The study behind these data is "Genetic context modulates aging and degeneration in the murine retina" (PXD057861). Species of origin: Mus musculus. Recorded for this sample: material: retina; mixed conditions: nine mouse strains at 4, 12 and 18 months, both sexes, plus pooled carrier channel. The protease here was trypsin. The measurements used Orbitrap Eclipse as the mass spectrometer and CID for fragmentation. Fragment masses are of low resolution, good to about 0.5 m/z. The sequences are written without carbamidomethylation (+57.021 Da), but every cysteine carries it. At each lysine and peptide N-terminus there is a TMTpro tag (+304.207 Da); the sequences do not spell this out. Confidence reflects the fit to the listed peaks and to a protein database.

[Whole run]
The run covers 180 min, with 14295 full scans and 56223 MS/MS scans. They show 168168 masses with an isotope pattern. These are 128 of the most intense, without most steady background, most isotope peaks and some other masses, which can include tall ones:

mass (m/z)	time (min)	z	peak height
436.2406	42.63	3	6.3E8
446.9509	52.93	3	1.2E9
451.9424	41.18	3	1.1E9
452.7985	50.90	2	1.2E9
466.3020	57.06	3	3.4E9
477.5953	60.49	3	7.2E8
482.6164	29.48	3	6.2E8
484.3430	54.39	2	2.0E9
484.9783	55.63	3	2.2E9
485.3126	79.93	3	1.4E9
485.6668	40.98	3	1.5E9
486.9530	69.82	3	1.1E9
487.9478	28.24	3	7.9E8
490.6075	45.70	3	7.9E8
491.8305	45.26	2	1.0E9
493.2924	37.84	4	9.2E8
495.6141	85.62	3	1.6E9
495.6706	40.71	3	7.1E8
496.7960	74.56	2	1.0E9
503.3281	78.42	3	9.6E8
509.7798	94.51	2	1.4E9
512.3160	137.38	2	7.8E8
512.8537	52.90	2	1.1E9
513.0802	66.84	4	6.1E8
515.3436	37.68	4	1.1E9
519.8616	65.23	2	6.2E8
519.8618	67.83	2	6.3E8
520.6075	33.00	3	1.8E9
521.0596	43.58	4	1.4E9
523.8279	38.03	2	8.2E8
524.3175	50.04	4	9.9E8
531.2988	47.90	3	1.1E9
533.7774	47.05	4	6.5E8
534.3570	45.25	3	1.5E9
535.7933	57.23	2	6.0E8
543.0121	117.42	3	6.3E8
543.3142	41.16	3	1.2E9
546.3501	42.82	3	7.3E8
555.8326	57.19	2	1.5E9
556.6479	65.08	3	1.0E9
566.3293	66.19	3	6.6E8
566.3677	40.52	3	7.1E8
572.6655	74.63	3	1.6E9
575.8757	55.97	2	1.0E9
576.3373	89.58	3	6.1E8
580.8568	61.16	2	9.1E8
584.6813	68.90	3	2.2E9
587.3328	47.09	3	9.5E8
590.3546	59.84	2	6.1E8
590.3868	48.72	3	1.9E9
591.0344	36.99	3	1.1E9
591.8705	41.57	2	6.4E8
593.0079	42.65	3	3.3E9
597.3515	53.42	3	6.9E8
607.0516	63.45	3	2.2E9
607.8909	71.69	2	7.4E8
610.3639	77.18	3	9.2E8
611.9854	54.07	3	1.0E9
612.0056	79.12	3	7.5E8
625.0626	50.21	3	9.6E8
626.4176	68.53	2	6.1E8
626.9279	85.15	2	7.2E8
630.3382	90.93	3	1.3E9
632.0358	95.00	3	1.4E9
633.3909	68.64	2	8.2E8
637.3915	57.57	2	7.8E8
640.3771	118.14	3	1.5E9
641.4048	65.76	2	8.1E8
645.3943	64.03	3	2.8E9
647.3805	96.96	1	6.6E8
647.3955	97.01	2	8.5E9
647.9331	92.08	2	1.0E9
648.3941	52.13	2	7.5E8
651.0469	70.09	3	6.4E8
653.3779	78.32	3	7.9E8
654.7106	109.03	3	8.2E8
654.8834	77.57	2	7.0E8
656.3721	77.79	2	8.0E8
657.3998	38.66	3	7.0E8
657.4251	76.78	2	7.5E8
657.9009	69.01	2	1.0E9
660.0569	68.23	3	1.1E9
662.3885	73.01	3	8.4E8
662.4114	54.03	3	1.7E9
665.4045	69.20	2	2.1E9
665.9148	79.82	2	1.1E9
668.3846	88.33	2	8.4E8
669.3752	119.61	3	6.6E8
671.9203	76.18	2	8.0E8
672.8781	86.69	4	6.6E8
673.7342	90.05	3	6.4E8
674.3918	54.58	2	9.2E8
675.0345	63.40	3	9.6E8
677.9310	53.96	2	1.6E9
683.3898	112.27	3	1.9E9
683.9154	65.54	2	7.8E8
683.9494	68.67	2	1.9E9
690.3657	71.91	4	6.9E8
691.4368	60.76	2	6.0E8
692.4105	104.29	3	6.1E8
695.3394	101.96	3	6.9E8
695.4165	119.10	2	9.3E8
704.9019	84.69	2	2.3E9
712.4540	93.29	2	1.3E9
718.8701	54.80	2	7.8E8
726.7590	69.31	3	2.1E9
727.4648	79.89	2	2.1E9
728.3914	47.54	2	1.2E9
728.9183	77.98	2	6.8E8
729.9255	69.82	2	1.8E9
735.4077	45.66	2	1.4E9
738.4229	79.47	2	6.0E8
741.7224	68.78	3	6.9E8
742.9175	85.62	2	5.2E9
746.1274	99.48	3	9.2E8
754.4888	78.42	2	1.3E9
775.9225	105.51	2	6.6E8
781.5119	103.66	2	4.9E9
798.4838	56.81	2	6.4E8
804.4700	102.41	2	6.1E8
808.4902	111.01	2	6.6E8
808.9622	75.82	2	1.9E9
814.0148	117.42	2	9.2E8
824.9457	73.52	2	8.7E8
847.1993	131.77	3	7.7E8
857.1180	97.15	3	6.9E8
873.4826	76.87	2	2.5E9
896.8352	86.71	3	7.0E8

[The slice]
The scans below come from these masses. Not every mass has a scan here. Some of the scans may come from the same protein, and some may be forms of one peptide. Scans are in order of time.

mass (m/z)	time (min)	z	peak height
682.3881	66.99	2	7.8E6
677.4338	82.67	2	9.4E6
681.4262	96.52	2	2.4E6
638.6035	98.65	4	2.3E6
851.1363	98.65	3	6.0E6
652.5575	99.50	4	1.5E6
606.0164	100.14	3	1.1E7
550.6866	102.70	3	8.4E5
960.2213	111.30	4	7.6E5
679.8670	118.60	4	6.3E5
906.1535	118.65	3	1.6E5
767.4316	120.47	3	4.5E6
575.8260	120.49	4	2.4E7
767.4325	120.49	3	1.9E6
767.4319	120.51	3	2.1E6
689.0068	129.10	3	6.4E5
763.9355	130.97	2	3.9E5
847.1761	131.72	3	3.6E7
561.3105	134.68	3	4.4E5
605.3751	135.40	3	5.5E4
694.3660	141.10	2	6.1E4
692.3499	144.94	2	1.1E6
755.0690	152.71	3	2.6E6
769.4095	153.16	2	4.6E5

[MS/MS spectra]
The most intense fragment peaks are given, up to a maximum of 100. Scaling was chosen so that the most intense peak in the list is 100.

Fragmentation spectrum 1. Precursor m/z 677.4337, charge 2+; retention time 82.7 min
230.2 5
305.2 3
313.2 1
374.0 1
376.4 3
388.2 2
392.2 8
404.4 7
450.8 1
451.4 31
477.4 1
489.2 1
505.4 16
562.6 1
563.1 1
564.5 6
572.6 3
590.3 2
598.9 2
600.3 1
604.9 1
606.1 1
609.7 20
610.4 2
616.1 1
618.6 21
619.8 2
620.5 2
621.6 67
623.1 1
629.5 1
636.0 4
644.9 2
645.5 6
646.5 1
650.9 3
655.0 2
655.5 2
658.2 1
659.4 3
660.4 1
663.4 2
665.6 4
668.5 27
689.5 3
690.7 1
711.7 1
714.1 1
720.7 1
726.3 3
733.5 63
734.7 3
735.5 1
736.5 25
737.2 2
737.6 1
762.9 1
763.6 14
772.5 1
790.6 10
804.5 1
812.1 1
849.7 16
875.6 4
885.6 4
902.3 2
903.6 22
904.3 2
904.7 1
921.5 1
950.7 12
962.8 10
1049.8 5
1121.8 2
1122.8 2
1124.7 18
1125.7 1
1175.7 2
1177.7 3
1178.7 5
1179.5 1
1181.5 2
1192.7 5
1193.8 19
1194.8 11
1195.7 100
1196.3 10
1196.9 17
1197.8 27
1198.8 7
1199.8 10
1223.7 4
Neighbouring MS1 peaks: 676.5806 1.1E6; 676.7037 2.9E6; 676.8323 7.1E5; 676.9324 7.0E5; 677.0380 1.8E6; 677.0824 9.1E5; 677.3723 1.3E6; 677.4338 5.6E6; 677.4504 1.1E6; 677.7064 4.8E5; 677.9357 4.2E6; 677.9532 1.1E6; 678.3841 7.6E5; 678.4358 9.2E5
Potential peptides:
1. EALATLK, 45%
2. SIIDAVK, 15%
Marked peaks (top candidate): 451.4 (y1) | 564.5 (y2) | 665.6 (y3) | 736.5 (y4) | 849.7 (y5) | 505.4 (b2) | 618.6 (b3) | 689.5 (b4) | 790.6 (b5) | 903.6 (b6) | 885.6 (b6-H2O) | 590.3 (a3) | 875.6 (a6) | 668.5 (p-H2O 2+) | 690.7 (b4 M+1)

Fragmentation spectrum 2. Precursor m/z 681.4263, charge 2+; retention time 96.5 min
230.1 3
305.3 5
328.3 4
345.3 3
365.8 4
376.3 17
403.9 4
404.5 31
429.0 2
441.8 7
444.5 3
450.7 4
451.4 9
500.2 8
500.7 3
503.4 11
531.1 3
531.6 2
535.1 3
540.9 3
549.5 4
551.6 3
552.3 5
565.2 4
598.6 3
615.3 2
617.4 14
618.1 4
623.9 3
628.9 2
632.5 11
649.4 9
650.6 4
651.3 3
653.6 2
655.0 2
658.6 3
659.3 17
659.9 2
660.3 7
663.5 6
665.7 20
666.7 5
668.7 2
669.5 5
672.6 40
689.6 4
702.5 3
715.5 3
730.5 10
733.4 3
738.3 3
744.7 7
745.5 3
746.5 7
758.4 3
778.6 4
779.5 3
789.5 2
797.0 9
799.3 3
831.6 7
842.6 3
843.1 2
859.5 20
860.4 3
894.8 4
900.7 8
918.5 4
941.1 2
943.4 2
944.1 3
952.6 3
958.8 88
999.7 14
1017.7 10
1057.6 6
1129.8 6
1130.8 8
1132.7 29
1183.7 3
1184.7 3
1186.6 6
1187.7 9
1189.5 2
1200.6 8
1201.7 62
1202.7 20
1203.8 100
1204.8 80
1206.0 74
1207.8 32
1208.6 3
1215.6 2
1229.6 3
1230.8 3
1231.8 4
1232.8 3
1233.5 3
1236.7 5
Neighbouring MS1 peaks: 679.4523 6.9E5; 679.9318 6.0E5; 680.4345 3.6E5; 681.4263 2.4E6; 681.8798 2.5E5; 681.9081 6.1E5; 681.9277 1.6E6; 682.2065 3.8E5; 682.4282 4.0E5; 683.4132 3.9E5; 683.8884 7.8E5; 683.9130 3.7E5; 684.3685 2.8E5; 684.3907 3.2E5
Potential peptides:
1. VVNITSVLGR, 99%
Marked peaks: 345.3 (y3) | 444.5 (y4) | 632.5 (y6) | 859.5 (y8) | 958.8 (y9) | 404.5 (b1) | 503.4 (b2) | 617.4 (b3) | 730.5 (b4) | 831.6 (b5) | 918.5 (b6) | 1017.7 (b7) | 1130.8 (b8) | 1187.7 (b9) | 328.3 (y3-NH3) | 900.7 (b6-H2O) | 999.7 (b7-H2O) | 376.3 (a1) | 702.5 (a4) | 672.6 (p-H2O 2+) | 860.4 (y8 M+1)

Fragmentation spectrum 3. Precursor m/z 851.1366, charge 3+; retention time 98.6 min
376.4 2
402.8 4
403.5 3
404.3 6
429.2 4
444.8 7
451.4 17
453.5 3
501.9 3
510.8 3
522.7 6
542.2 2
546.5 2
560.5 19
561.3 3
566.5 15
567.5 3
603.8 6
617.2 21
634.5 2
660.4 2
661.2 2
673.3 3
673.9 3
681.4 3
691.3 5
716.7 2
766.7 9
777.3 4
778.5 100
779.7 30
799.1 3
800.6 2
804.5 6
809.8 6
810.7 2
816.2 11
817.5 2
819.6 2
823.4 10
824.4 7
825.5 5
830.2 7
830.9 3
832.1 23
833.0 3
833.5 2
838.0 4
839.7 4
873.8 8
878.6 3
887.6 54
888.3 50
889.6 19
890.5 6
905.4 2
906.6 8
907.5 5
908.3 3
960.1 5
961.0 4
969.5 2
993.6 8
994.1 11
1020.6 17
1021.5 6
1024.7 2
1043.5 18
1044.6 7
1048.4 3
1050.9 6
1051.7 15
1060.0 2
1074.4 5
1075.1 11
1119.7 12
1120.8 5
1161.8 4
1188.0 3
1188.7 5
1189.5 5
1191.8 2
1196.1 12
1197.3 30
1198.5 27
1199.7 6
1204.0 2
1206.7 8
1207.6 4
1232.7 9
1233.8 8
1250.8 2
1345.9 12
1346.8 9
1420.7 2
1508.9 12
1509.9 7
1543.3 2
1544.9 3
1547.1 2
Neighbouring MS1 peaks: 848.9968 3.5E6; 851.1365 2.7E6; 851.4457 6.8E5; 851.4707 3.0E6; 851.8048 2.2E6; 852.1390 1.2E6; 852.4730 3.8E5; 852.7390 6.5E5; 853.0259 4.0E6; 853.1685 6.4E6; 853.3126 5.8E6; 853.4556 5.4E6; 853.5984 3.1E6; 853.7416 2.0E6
Potential peptides:
1. VTEGLTDVILYHQPDDK, 99%
Marked peaks: 451.4 (y1) | 566.5 (y2) | 681.4 (y3) | 778.5 (y4) | 906.6 (y5) | 1043.5 (y6) | 1206.7 (y7) | 660.4 (y8 2+) | 766.7 (y10 2+) | 404.3 (b1) | 634.5 (b3) | 804.5 (b5) | 1020.6 (b7) | 1119.7 (b8) | 560.5 (b8 2+) | 1232.7 (b9) | 617.2 (b9 2+) | 1345.9 (b10) | 1508.9 (b11) | 823.4 (b12 2+) | 887.6 (b13 2+) | 993.6 (b15 2+) | 889.6 (y5-NH3) | 1188.7 (y7-H2O) | 376.4 (a1) | 567.5 (y2 M+1) | 779.7 (y4 M+1) | 890.5 (y5-NH3 M+1) | 907.5 (y5 M+1) | 1021.5 (b7 M+1) | 1044.6 (y6 M+1) | 1120.8 (b8 M+1) | 1207.6 (y7 M+1) | 1233.8 (b9 M+1) | 1346.8 (b10 M+1) | 1509.9 (b11 M+1)

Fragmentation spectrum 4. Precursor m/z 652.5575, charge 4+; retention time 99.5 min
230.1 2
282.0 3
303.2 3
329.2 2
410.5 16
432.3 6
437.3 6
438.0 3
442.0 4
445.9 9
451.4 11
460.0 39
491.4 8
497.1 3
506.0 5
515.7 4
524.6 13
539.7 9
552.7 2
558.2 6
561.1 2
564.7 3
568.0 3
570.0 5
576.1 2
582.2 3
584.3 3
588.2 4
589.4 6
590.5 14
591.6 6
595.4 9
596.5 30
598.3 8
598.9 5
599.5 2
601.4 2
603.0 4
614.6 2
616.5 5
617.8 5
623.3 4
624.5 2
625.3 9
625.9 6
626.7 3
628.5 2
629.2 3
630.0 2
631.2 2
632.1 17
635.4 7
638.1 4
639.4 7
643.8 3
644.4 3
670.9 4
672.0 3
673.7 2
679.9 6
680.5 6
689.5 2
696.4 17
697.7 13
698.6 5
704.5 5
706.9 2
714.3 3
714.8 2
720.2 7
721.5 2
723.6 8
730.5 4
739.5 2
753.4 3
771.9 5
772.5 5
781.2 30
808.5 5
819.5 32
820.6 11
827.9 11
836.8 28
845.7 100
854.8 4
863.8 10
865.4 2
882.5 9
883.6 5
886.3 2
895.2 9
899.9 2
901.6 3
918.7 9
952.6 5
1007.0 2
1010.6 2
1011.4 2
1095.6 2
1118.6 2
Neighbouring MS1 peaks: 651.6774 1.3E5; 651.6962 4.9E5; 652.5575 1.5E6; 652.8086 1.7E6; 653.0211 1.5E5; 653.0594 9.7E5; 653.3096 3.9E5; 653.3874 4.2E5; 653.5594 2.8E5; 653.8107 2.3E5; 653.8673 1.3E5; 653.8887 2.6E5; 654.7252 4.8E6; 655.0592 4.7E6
Potential peptides:
1. WVNDVEDSYGQQWTYEQR, 99%
Marked peaks: 303.2 (y2) | 432.3 (y3) | 595.4 (y4) | 696.4 (y5) | 882.5 (y6) | 1010.6 (y7) | 598.3 (y9 2+) | 679.9 (y10 2+) | 723.6 (y11 2+) | 781.2 (y12 2+) | 845.7 (y13 2+) | 895.2 (y14 2+) | 952.6 (y15 2+) | 491.4 (b1) | 590.5 (b2) | 704.5 (b3) | 819.5 (b4) | 410.5 (b4 2+) | 918.7 (b5) | 460.0 (b5 2+) | 524.6 (b6 2+) | 863.8 (b12 2+) | 901.6 (b5-NH3) | 591.6 (b2 M+1) | 820.6 (b4 M+1) | 883.6 (y6 M+1) | 1011.4 (y7 M+1)

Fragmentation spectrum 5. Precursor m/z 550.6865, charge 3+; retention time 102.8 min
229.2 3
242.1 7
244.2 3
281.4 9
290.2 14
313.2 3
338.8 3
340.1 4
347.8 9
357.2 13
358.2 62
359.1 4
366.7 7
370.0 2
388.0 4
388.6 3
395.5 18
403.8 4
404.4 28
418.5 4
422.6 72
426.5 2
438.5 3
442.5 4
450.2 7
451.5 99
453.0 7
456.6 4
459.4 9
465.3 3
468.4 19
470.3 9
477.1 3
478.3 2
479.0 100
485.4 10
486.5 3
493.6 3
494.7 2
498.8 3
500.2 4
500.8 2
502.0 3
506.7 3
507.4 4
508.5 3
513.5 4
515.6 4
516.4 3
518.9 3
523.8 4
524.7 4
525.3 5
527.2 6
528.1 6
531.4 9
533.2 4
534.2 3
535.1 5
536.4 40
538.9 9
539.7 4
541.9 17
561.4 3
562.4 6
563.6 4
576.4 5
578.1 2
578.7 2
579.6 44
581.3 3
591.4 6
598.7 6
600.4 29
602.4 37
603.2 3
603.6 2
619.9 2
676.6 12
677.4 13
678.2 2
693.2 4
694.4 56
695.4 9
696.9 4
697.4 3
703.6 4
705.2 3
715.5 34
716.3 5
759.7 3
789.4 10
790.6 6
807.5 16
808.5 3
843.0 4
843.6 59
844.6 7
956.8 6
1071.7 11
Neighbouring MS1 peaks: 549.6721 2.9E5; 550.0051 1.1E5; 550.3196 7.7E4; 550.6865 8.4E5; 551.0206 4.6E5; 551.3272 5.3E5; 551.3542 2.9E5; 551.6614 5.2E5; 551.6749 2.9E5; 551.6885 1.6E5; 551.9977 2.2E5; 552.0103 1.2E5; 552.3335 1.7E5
Potential peptides:
1. LLALQLDQK, 99%
Marked peaks: 451.5 (y1) | 579.6 (y2) | 290.2 (y2 2+) | 694.4 (y3) | 347.8 (y3 2+) | 807.5 (y4) | 404.4 (y4 2+) | 468.4 (y5 2+) | 531.4 (b2) | 602.4 (b3) | 715.5 (b4) | 358.2 (b4 2+) | 843.6 (b5) | 422.6 (b5 2+) | 479.0 (b6 2+) | 1071.7 (b7) | 536.4 (b7 2+) | 600.4 (b8 2+) | 561.4 (y2-H2O) | 677.4 (y3-NH3) | 395.5 (y4-H2O 2+) | 459.4 (y5-H2O 2+) | 678.2 (y3-NH3 M+1) | 695.4 (y3 M+1) | 808.5 (y4 M+1) | 844.6 (b5 M+1)

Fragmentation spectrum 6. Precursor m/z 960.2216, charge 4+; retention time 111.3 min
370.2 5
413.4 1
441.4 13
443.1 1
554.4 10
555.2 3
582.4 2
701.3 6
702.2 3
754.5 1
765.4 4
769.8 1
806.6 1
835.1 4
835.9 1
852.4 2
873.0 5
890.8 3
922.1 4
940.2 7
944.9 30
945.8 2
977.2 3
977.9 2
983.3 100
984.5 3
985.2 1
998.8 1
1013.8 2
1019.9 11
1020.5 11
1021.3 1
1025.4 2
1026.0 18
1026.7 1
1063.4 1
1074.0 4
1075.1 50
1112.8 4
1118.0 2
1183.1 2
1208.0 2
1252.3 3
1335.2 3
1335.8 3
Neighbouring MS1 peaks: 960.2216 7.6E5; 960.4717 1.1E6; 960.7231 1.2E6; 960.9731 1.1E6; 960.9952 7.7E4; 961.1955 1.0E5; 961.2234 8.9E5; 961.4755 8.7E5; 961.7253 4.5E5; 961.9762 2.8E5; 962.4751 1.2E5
Potential peptides: no peptide assigned

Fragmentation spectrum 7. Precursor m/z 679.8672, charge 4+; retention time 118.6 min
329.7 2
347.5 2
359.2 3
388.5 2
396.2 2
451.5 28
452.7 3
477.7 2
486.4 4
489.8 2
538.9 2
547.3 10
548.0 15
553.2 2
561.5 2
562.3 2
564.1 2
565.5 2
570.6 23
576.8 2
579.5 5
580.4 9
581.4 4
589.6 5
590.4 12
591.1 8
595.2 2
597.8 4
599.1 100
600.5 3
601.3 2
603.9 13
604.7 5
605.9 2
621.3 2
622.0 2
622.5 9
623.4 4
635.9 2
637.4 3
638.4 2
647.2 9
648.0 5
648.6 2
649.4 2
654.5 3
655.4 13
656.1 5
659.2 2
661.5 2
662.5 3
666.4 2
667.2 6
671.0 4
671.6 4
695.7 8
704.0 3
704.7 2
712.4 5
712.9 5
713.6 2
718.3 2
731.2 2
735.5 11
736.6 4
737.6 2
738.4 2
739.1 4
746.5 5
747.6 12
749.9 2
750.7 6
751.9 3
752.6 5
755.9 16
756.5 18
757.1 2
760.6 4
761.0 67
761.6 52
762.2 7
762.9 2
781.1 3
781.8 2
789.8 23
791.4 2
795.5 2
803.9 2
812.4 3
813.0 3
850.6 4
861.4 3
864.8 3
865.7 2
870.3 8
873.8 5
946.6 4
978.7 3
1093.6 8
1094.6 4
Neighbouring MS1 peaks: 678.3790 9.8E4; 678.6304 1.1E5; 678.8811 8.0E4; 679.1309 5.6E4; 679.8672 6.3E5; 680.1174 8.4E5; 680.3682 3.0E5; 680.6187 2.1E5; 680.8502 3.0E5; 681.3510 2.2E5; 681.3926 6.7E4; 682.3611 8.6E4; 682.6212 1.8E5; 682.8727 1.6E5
Potential peptides:
1. FGLLDQDLSNIGPAYDNQK, 99%
Marked peaks: 451.5 (y1) | 579.5 (y2) | 570.6 (y7 2+) | 599.1 (y8 2+) | 655.4 (y9 2+) | 755.9 (y11 2+) | 870.3 (y13 2+) | 622.5 (b3) | 735.5 (b4) | 850.6 (b5) | 978.7 (b6) | 1093.6 (b7) | 603.9 (b8 2+) | 761.0 (b11 2+) | 789.8 (b12 2+) | 695.7 (b10-H2O 2+) | 647.2 (b9 2+ or y9-NH3 2+) | 452.7 (y1 M+1) | 623.4 (b3 M+1) | 736.6 (b4 M+1) | 1094.6 (b7 M+1)

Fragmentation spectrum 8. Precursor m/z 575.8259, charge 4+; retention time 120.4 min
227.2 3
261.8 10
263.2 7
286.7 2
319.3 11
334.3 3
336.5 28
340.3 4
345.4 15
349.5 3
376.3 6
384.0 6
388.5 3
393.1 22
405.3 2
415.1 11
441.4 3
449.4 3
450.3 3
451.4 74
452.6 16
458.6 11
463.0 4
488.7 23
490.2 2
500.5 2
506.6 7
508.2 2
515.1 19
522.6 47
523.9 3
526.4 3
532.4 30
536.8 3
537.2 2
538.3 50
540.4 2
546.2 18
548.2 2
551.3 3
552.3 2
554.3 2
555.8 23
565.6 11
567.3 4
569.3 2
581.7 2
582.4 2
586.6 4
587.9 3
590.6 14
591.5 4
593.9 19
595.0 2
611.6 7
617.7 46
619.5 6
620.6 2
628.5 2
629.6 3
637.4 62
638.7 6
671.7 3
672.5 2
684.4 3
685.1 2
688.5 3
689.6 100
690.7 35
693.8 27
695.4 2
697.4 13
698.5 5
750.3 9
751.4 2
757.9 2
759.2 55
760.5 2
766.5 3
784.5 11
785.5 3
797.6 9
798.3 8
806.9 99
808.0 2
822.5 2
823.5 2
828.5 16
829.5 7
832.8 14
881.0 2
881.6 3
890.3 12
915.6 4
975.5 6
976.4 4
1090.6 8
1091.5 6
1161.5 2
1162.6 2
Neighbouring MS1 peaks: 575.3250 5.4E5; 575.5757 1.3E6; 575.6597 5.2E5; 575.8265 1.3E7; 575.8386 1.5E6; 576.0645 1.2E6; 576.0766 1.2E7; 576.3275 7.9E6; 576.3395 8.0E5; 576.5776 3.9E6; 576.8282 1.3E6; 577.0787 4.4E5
Potential peptides:
1. ALTVPELTQQMFDAK, 99%
Marked peaks: 451.4 (y1) | 522.6 (y2) | 261.8 (y2 2+) | 637.4 (y3) | 319.3 (y3 2+) | 784.5 (y4) | 393.1 (y4 2+) | 586.6 (y7 2+) | 806.9 (y11 2+) | 376.3 (b1) | 590.6 (b3) | 689.6 (b4) | 345.4 (b4 2+) | 515.1 (b7 2+) | 565.6 (b8 2+) | 629.6 (b9 2+) | 759.2 (b11 2+) | 832.8 (b12 2+) | 890.3 (b13 2+) | 619.5 (y3-H2O) | 797.6 (y11-H2O 2+) | 750.3 (b11-H2O 2+) | 458.6 (y5 2+ or b6 2+) | 693.8 (y9 2+ or b10 2+) | 452.6 (y1 M+1) | 591.5 (b3 M+1) | 620.6 (y3-H2O M+1) | 690.7 (b4 M+1) | 785.5 (y4 M+1)

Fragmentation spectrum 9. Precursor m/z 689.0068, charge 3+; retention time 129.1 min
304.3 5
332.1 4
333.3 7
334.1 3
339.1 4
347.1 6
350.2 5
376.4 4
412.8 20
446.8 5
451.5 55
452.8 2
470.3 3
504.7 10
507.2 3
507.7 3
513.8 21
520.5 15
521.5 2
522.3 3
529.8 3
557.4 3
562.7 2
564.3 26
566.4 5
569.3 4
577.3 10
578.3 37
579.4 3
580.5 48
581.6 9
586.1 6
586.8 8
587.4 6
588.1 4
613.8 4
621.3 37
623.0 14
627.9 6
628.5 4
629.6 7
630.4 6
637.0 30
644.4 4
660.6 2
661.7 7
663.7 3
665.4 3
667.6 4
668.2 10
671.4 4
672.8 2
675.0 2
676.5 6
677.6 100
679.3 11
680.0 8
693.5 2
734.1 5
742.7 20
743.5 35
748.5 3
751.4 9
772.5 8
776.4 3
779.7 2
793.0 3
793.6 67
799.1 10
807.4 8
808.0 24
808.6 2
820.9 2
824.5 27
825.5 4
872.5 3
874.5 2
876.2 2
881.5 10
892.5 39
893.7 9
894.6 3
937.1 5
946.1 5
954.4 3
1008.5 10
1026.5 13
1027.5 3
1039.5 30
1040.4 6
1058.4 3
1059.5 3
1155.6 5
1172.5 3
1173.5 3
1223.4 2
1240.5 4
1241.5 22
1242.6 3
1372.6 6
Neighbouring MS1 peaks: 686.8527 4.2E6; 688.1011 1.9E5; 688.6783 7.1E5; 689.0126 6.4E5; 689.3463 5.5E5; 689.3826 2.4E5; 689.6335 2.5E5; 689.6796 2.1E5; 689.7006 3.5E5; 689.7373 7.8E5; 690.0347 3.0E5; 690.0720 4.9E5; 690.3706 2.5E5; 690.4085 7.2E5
Potential peptides: none found

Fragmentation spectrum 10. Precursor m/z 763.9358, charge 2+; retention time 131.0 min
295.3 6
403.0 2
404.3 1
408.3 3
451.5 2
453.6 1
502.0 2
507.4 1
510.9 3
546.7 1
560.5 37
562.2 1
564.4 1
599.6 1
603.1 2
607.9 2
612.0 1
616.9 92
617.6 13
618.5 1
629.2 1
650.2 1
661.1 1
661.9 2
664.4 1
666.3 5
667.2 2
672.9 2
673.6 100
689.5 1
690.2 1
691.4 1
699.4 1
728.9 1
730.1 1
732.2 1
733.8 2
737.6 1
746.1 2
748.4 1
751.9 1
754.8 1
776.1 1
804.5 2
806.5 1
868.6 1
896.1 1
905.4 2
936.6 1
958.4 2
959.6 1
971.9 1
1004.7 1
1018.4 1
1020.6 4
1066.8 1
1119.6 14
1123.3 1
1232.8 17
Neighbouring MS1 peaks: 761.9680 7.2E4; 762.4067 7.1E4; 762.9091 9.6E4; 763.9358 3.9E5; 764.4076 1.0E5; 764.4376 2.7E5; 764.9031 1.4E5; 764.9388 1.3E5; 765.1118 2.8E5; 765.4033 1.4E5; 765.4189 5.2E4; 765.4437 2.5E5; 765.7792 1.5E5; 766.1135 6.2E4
Against scan 3, the neutral mass is about 1024.53 Da lighter. Shared peaks include that scan's b5, b7, b8 and b9.
Potential peptides:
1. VTEGLTDVILY, 99%
Marked peaks: 295.3 (y2) | 408.3 (y3) | 804.5 (b5) | 1020.6 (b7) | 1119.6 (b8) | 1232.8 (b9) | 673.6 (b4-H2O)

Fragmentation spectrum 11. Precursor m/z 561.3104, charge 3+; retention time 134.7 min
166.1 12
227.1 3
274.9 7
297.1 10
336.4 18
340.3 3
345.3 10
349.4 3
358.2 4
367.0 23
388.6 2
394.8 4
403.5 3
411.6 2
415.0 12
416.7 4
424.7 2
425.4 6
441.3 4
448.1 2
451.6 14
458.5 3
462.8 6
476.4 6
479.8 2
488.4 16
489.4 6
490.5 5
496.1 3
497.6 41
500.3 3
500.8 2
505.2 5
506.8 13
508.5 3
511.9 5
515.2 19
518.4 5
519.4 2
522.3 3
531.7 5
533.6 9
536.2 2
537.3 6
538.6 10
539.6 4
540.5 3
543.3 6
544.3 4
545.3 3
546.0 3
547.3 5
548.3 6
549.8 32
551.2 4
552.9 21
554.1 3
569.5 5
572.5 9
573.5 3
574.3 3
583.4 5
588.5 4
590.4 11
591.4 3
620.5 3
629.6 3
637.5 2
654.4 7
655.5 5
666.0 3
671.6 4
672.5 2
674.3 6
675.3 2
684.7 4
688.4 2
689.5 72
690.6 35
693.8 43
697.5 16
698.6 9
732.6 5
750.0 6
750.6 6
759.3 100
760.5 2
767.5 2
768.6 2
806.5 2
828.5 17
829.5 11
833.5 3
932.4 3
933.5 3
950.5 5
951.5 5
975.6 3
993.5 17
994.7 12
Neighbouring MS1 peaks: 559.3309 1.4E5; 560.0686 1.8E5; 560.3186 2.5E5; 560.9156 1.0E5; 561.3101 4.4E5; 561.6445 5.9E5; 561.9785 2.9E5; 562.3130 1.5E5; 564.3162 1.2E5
Against scan 8, this peptide measures about 618.37 Da lighter. Recurring here: that scan's b3, b4, b4 2+, b7 2+ and b11 2+. Moved by the same mass: that scan's y4 to 166.1 (y1 here).
Potential peptides:
1. ALTVPELTQQMF, 99%
Marked peaks: 166.1 (y1) | 297.1 (y2) | 654.4 (y5) | 767.5 (y6) | 993.5 (y8) | 590.4 (b3) | 689.5 (b4) | 345.3 (b4 2+) | 515.2 (b7 2+) | 693.8 (b10 2+) | 759.3 (b11 2+) | 572.5 (b3-H2O) | 573.5 (b3-H2O M+1) | 591.4 (b3 M+1) | 690.6 (b4 M+1) | 994.7 (y8 M+1)

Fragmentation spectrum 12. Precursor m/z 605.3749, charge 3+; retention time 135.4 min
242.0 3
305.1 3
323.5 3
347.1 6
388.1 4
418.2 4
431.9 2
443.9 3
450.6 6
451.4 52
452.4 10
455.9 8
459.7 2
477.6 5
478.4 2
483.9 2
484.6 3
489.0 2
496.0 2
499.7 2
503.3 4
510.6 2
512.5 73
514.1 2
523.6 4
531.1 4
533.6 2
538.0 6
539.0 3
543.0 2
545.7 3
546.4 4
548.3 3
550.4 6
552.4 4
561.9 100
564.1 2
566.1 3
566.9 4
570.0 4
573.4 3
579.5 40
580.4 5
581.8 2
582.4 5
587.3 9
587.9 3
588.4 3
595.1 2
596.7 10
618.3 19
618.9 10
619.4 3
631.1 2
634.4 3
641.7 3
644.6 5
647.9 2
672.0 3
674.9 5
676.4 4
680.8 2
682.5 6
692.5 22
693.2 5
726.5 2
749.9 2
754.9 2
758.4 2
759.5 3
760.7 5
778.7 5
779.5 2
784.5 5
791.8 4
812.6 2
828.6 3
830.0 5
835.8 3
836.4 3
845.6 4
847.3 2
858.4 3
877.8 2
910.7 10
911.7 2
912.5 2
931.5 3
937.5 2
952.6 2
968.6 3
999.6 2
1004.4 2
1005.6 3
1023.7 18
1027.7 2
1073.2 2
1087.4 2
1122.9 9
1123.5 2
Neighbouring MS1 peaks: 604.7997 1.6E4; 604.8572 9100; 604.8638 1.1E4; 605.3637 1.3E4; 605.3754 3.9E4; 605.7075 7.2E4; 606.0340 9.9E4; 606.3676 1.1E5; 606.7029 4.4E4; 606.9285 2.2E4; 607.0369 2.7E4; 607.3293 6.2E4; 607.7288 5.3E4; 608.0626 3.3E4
Potential peptides:
1. LVFDMLVLQK, 99%
Marked peaks: 451.4 (y1) | 579.5 (y2) | 692.5 (y3) | 791.8 (y4) | 910.7 (b5) | 1023.7 (b6) | 512.5 (b6 2+) | 1122.9 (b7) | 561.9 (b7 2+) | 618.3 (b8 2+) | 452.4 (y1 M+1) | 580.4 (y2 M+1) | 911.7 (b5 M+1)

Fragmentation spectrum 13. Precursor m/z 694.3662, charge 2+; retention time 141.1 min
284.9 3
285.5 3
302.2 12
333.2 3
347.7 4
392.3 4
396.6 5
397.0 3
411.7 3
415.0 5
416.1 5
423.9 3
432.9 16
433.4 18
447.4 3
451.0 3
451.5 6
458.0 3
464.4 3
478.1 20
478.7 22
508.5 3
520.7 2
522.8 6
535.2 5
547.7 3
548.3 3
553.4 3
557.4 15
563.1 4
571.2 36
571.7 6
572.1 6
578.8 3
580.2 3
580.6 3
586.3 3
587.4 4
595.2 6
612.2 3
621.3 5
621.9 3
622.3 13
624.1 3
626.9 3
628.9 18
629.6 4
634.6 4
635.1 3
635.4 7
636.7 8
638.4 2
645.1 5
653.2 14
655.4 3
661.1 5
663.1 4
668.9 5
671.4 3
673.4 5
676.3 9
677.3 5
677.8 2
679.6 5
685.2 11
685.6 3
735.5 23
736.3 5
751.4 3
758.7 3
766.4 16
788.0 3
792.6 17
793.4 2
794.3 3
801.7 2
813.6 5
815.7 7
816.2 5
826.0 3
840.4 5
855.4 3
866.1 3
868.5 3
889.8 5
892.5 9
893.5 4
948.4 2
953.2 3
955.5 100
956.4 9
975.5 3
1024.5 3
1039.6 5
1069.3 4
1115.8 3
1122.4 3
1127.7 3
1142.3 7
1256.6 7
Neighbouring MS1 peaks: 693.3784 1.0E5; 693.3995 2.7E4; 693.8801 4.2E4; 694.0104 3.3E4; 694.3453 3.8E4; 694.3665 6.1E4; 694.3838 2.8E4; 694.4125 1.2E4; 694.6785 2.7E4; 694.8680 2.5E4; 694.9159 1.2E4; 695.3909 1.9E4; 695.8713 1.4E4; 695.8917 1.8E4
Potential peptides:
1. SMVLGYWDI, 99%
Marked peaks: 653.2 (y5) | 766.4 (y6) | 622.3 (b3) | 735.5 (b4) | 792.6 (b5) | 955.5 (b6) | 1256.6 (b8) | 685.2 (p-H2O 2+) | 736.3 (b4 M+1) | 793.4 (b5 M+1) | 956.4 (b6 M+1)

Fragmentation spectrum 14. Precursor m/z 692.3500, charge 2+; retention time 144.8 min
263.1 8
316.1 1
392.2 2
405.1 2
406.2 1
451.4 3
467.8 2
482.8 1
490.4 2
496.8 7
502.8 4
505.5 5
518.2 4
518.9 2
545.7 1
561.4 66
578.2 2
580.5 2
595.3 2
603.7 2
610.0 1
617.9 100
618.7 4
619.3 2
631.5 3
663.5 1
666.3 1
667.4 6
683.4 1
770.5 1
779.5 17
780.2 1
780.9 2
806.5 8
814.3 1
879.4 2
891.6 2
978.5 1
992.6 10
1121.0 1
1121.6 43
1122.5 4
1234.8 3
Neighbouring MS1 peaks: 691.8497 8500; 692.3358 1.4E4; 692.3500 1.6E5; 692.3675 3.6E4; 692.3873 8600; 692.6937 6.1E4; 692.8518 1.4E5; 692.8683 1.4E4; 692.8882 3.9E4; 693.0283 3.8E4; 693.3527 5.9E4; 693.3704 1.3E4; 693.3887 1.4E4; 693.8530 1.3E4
Potential peptides:
1. TVWDWELM, 99%
Marked peaks: 263.1 (y2) | 392.2 (y3) | 879.4 (y6) | 505.5 (b2) | 806.5 (b4) | 992.6 (b5) | 1121.6 (b6) | 1234.8 (b7) | 663.5 (a3) | 1122.5 (b6 M+1)

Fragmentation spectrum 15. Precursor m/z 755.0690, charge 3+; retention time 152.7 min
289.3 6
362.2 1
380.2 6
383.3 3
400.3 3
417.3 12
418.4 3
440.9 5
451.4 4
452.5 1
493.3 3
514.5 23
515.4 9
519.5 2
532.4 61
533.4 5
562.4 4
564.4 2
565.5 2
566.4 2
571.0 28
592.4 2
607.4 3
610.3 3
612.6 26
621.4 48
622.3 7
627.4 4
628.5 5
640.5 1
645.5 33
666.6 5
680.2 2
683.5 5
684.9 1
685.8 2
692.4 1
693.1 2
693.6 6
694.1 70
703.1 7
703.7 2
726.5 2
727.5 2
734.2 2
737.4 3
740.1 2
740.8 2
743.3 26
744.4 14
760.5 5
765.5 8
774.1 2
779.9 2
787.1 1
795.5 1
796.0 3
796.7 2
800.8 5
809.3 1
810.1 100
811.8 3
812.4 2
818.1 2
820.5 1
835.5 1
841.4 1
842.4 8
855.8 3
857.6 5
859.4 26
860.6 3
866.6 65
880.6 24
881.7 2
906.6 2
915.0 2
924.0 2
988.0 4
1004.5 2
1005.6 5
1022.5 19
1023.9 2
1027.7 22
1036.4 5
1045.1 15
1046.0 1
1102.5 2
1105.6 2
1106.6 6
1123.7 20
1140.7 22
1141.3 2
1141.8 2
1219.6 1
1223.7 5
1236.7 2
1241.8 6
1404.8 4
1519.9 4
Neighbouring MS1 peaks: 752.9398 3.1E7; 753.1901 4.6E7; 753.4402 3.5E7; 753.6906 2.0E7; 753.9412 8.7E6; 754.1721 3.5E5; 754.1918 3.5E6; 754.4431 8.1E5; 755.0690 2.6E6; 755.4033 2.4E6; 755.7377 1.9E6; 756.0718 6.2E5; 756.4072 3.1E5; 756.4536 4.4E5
Potential peptides:
1. LTFVDFLTYDVLDQNR, 99%
Marked peaks: 289.3 (y2) | 417.3 (y3) | 532.4 (y4) | 645.5 (y5) | 859.4 (y7) | 1022.5 (y8) | 1123.7 (y9) | 562.4 (y9 2+) | 1236.7 (y10) | 418.4 (b1) | 666.6 (b3) | 765.5 (b4) | 880.6 (b5) | 1027.7 (b6) | 514.5 (b6 2+) | 1140.7 (b7) | 571.0 (b7 2+) | 1241.8 (b8) | 621.4 (b8 2+) | 1404.8 (b9) | 703.1 (b9 2+) | 1519.9 (b10) | 760.5 (b10 2+) | 810.1 (b11 2+) | 866.6 (b12 2+) | 988.0 (b14 2+) | 1045.1 (b15 2+) | 400.3 (y3-NH3) | 627.4 (y5-H2O) | 727.5 (y6-NH3) | 842.4 (y7-NH3) | 1005.6 (y8-NH3) | 1105.6 (y9-H2O) | 1106.6 (y9-NH3) | 612.6 (b8-H2O 2+) | 694.1 (b9-H2O 2+) | 857.6 (b12-H2O 2+) | 533.4 (y4 M+1) | 860.6 (y7 M+1) | 881.7 (b5 M+1)

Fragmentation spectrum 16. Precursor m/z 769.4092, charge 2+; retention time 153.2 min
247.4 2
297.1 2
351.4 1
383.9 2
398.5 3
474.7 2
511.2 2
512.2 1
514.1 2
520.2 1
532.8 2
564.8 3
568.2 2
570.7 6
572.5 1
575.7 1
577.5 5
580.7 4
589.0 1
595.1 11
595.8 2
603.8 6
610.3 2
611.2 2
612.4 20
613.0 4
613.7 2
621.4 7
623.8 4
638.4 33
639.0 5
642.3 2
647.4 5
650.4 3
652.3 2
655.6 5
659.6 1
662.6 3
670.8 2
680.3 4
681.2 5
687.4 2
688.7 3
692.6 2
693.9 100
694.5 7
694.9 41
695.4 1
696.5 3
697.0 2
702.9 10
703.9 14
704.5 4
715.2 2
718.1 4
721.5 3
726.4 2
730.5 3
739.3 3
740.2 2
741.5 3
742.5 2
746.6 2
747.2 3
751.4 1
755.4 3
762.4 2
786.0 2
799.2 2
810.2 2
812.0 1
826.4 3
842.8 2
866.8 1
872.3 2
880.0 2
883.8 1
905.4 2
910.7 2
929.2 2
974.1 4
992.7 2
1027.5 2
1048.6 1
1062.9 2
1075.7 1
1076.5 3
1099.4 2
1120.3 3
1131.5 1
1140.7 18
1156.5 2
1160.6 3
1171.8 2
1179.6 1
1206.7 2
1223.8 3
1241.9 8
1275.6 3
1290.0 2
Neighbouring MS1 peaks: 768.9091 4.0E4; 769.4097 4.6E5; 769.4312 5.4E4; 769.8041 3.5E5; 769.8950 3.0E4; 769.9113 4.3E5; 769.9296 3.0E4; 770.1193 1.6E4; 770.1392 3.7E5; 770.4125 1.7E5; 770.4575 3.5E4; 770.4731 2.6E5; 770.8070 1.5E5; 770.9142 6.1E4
Potential peptides:
1. LTFVDFLTYD, 75%
Marked peaks: 1140.7 (b7) | 1241.9 (b8) | 755.4 (y6-H2O) | 1223.8 (b8-H2O) | 638.4 (a3)

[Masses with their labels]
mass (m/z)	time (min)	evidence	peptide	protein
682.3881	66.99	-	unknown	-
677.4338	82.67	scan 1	EALATLK (only a guess)	-
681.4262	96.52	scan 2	VVNITSVLGR	Rdh5
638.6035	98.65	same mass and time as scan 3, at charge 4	VTEGLTDVILYHQPDDK	Syncrip
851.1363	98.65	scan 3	VTEGLTDVILYHQPDDK	Syncrip
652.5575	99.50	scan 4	WVNDVEDSYGQQWTYEQR	Atp1a1
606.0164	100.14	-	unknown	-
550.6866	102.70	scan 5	LLALQLDQK	Rdh5
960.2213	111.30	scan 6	unknown	-
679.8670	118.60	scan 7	FGLLDQDLSNIGPAYDNQK	Ash2l
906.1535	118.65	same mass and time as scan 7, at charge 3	FGLLDQDLSNIGPAYDNQK	Ash2l
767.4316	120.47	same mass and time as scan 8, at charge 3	ALTVPELTQQMFDAK	Tubb4b (or a close relative)
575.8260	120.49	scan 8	ALTVPELTQQMFDAK	Tubb4b (or a close relative)
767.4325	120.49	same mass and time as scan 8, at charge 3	ALTVPELTQQMFDAK	Tubb4b (or a close relative)
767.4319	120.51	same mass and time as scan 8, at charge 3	ALTVPELTQQMFDAK	Tubb4b (or a close relative)
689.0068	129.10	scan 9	unknown	-
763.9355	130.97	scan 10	VTEGLTDVILY	Syncrip
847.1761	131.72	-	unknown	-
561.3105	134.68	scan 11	ALTVPELTQQMF	Tubb4b (or a close relative)
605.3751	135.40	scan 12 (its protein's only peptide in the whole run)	LVFDMLVLQK	Xpo4 (rests on one peptide)
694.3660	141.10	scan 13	SMVLGYWDI	Gstm5
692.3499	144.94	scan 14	TVWDWELM	Hsp90b1
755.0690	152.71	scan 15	LTFVDFLTYDVLDQNR	Gstm5
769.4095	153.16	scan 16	LTFVDFLTYD (uncertain)	Gstm5, if the peptide is right

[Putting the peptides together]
- Scans 2 and 5: 2 peptides of Retinol dehydrogenase 5 (Rdh5, O55240). These scans cover residues 43-51 and 158-167 of its 318 residues.
- Scans 3 and 10: 2 peptides of Heterogeneous nuclear ribonucleoprotein Q (Syncrip, Q7TMK9). These scans cover residues 266-282 of its 623 residues.
- Scans 8 and 11: 2 peptides of Tubulin beta-4B chain (Tubb4b, P68372). These scans cover residues 283-297 of its 445 residues. Each could also come from a close relative.
- Scans 13 and 15: 2 peptides of Glutathione S-transferase Mu 5 (Gstm5, P48774). These scans cover residues 5-13 and 156-171 of its 224 residues. Scan 16 may belong here too.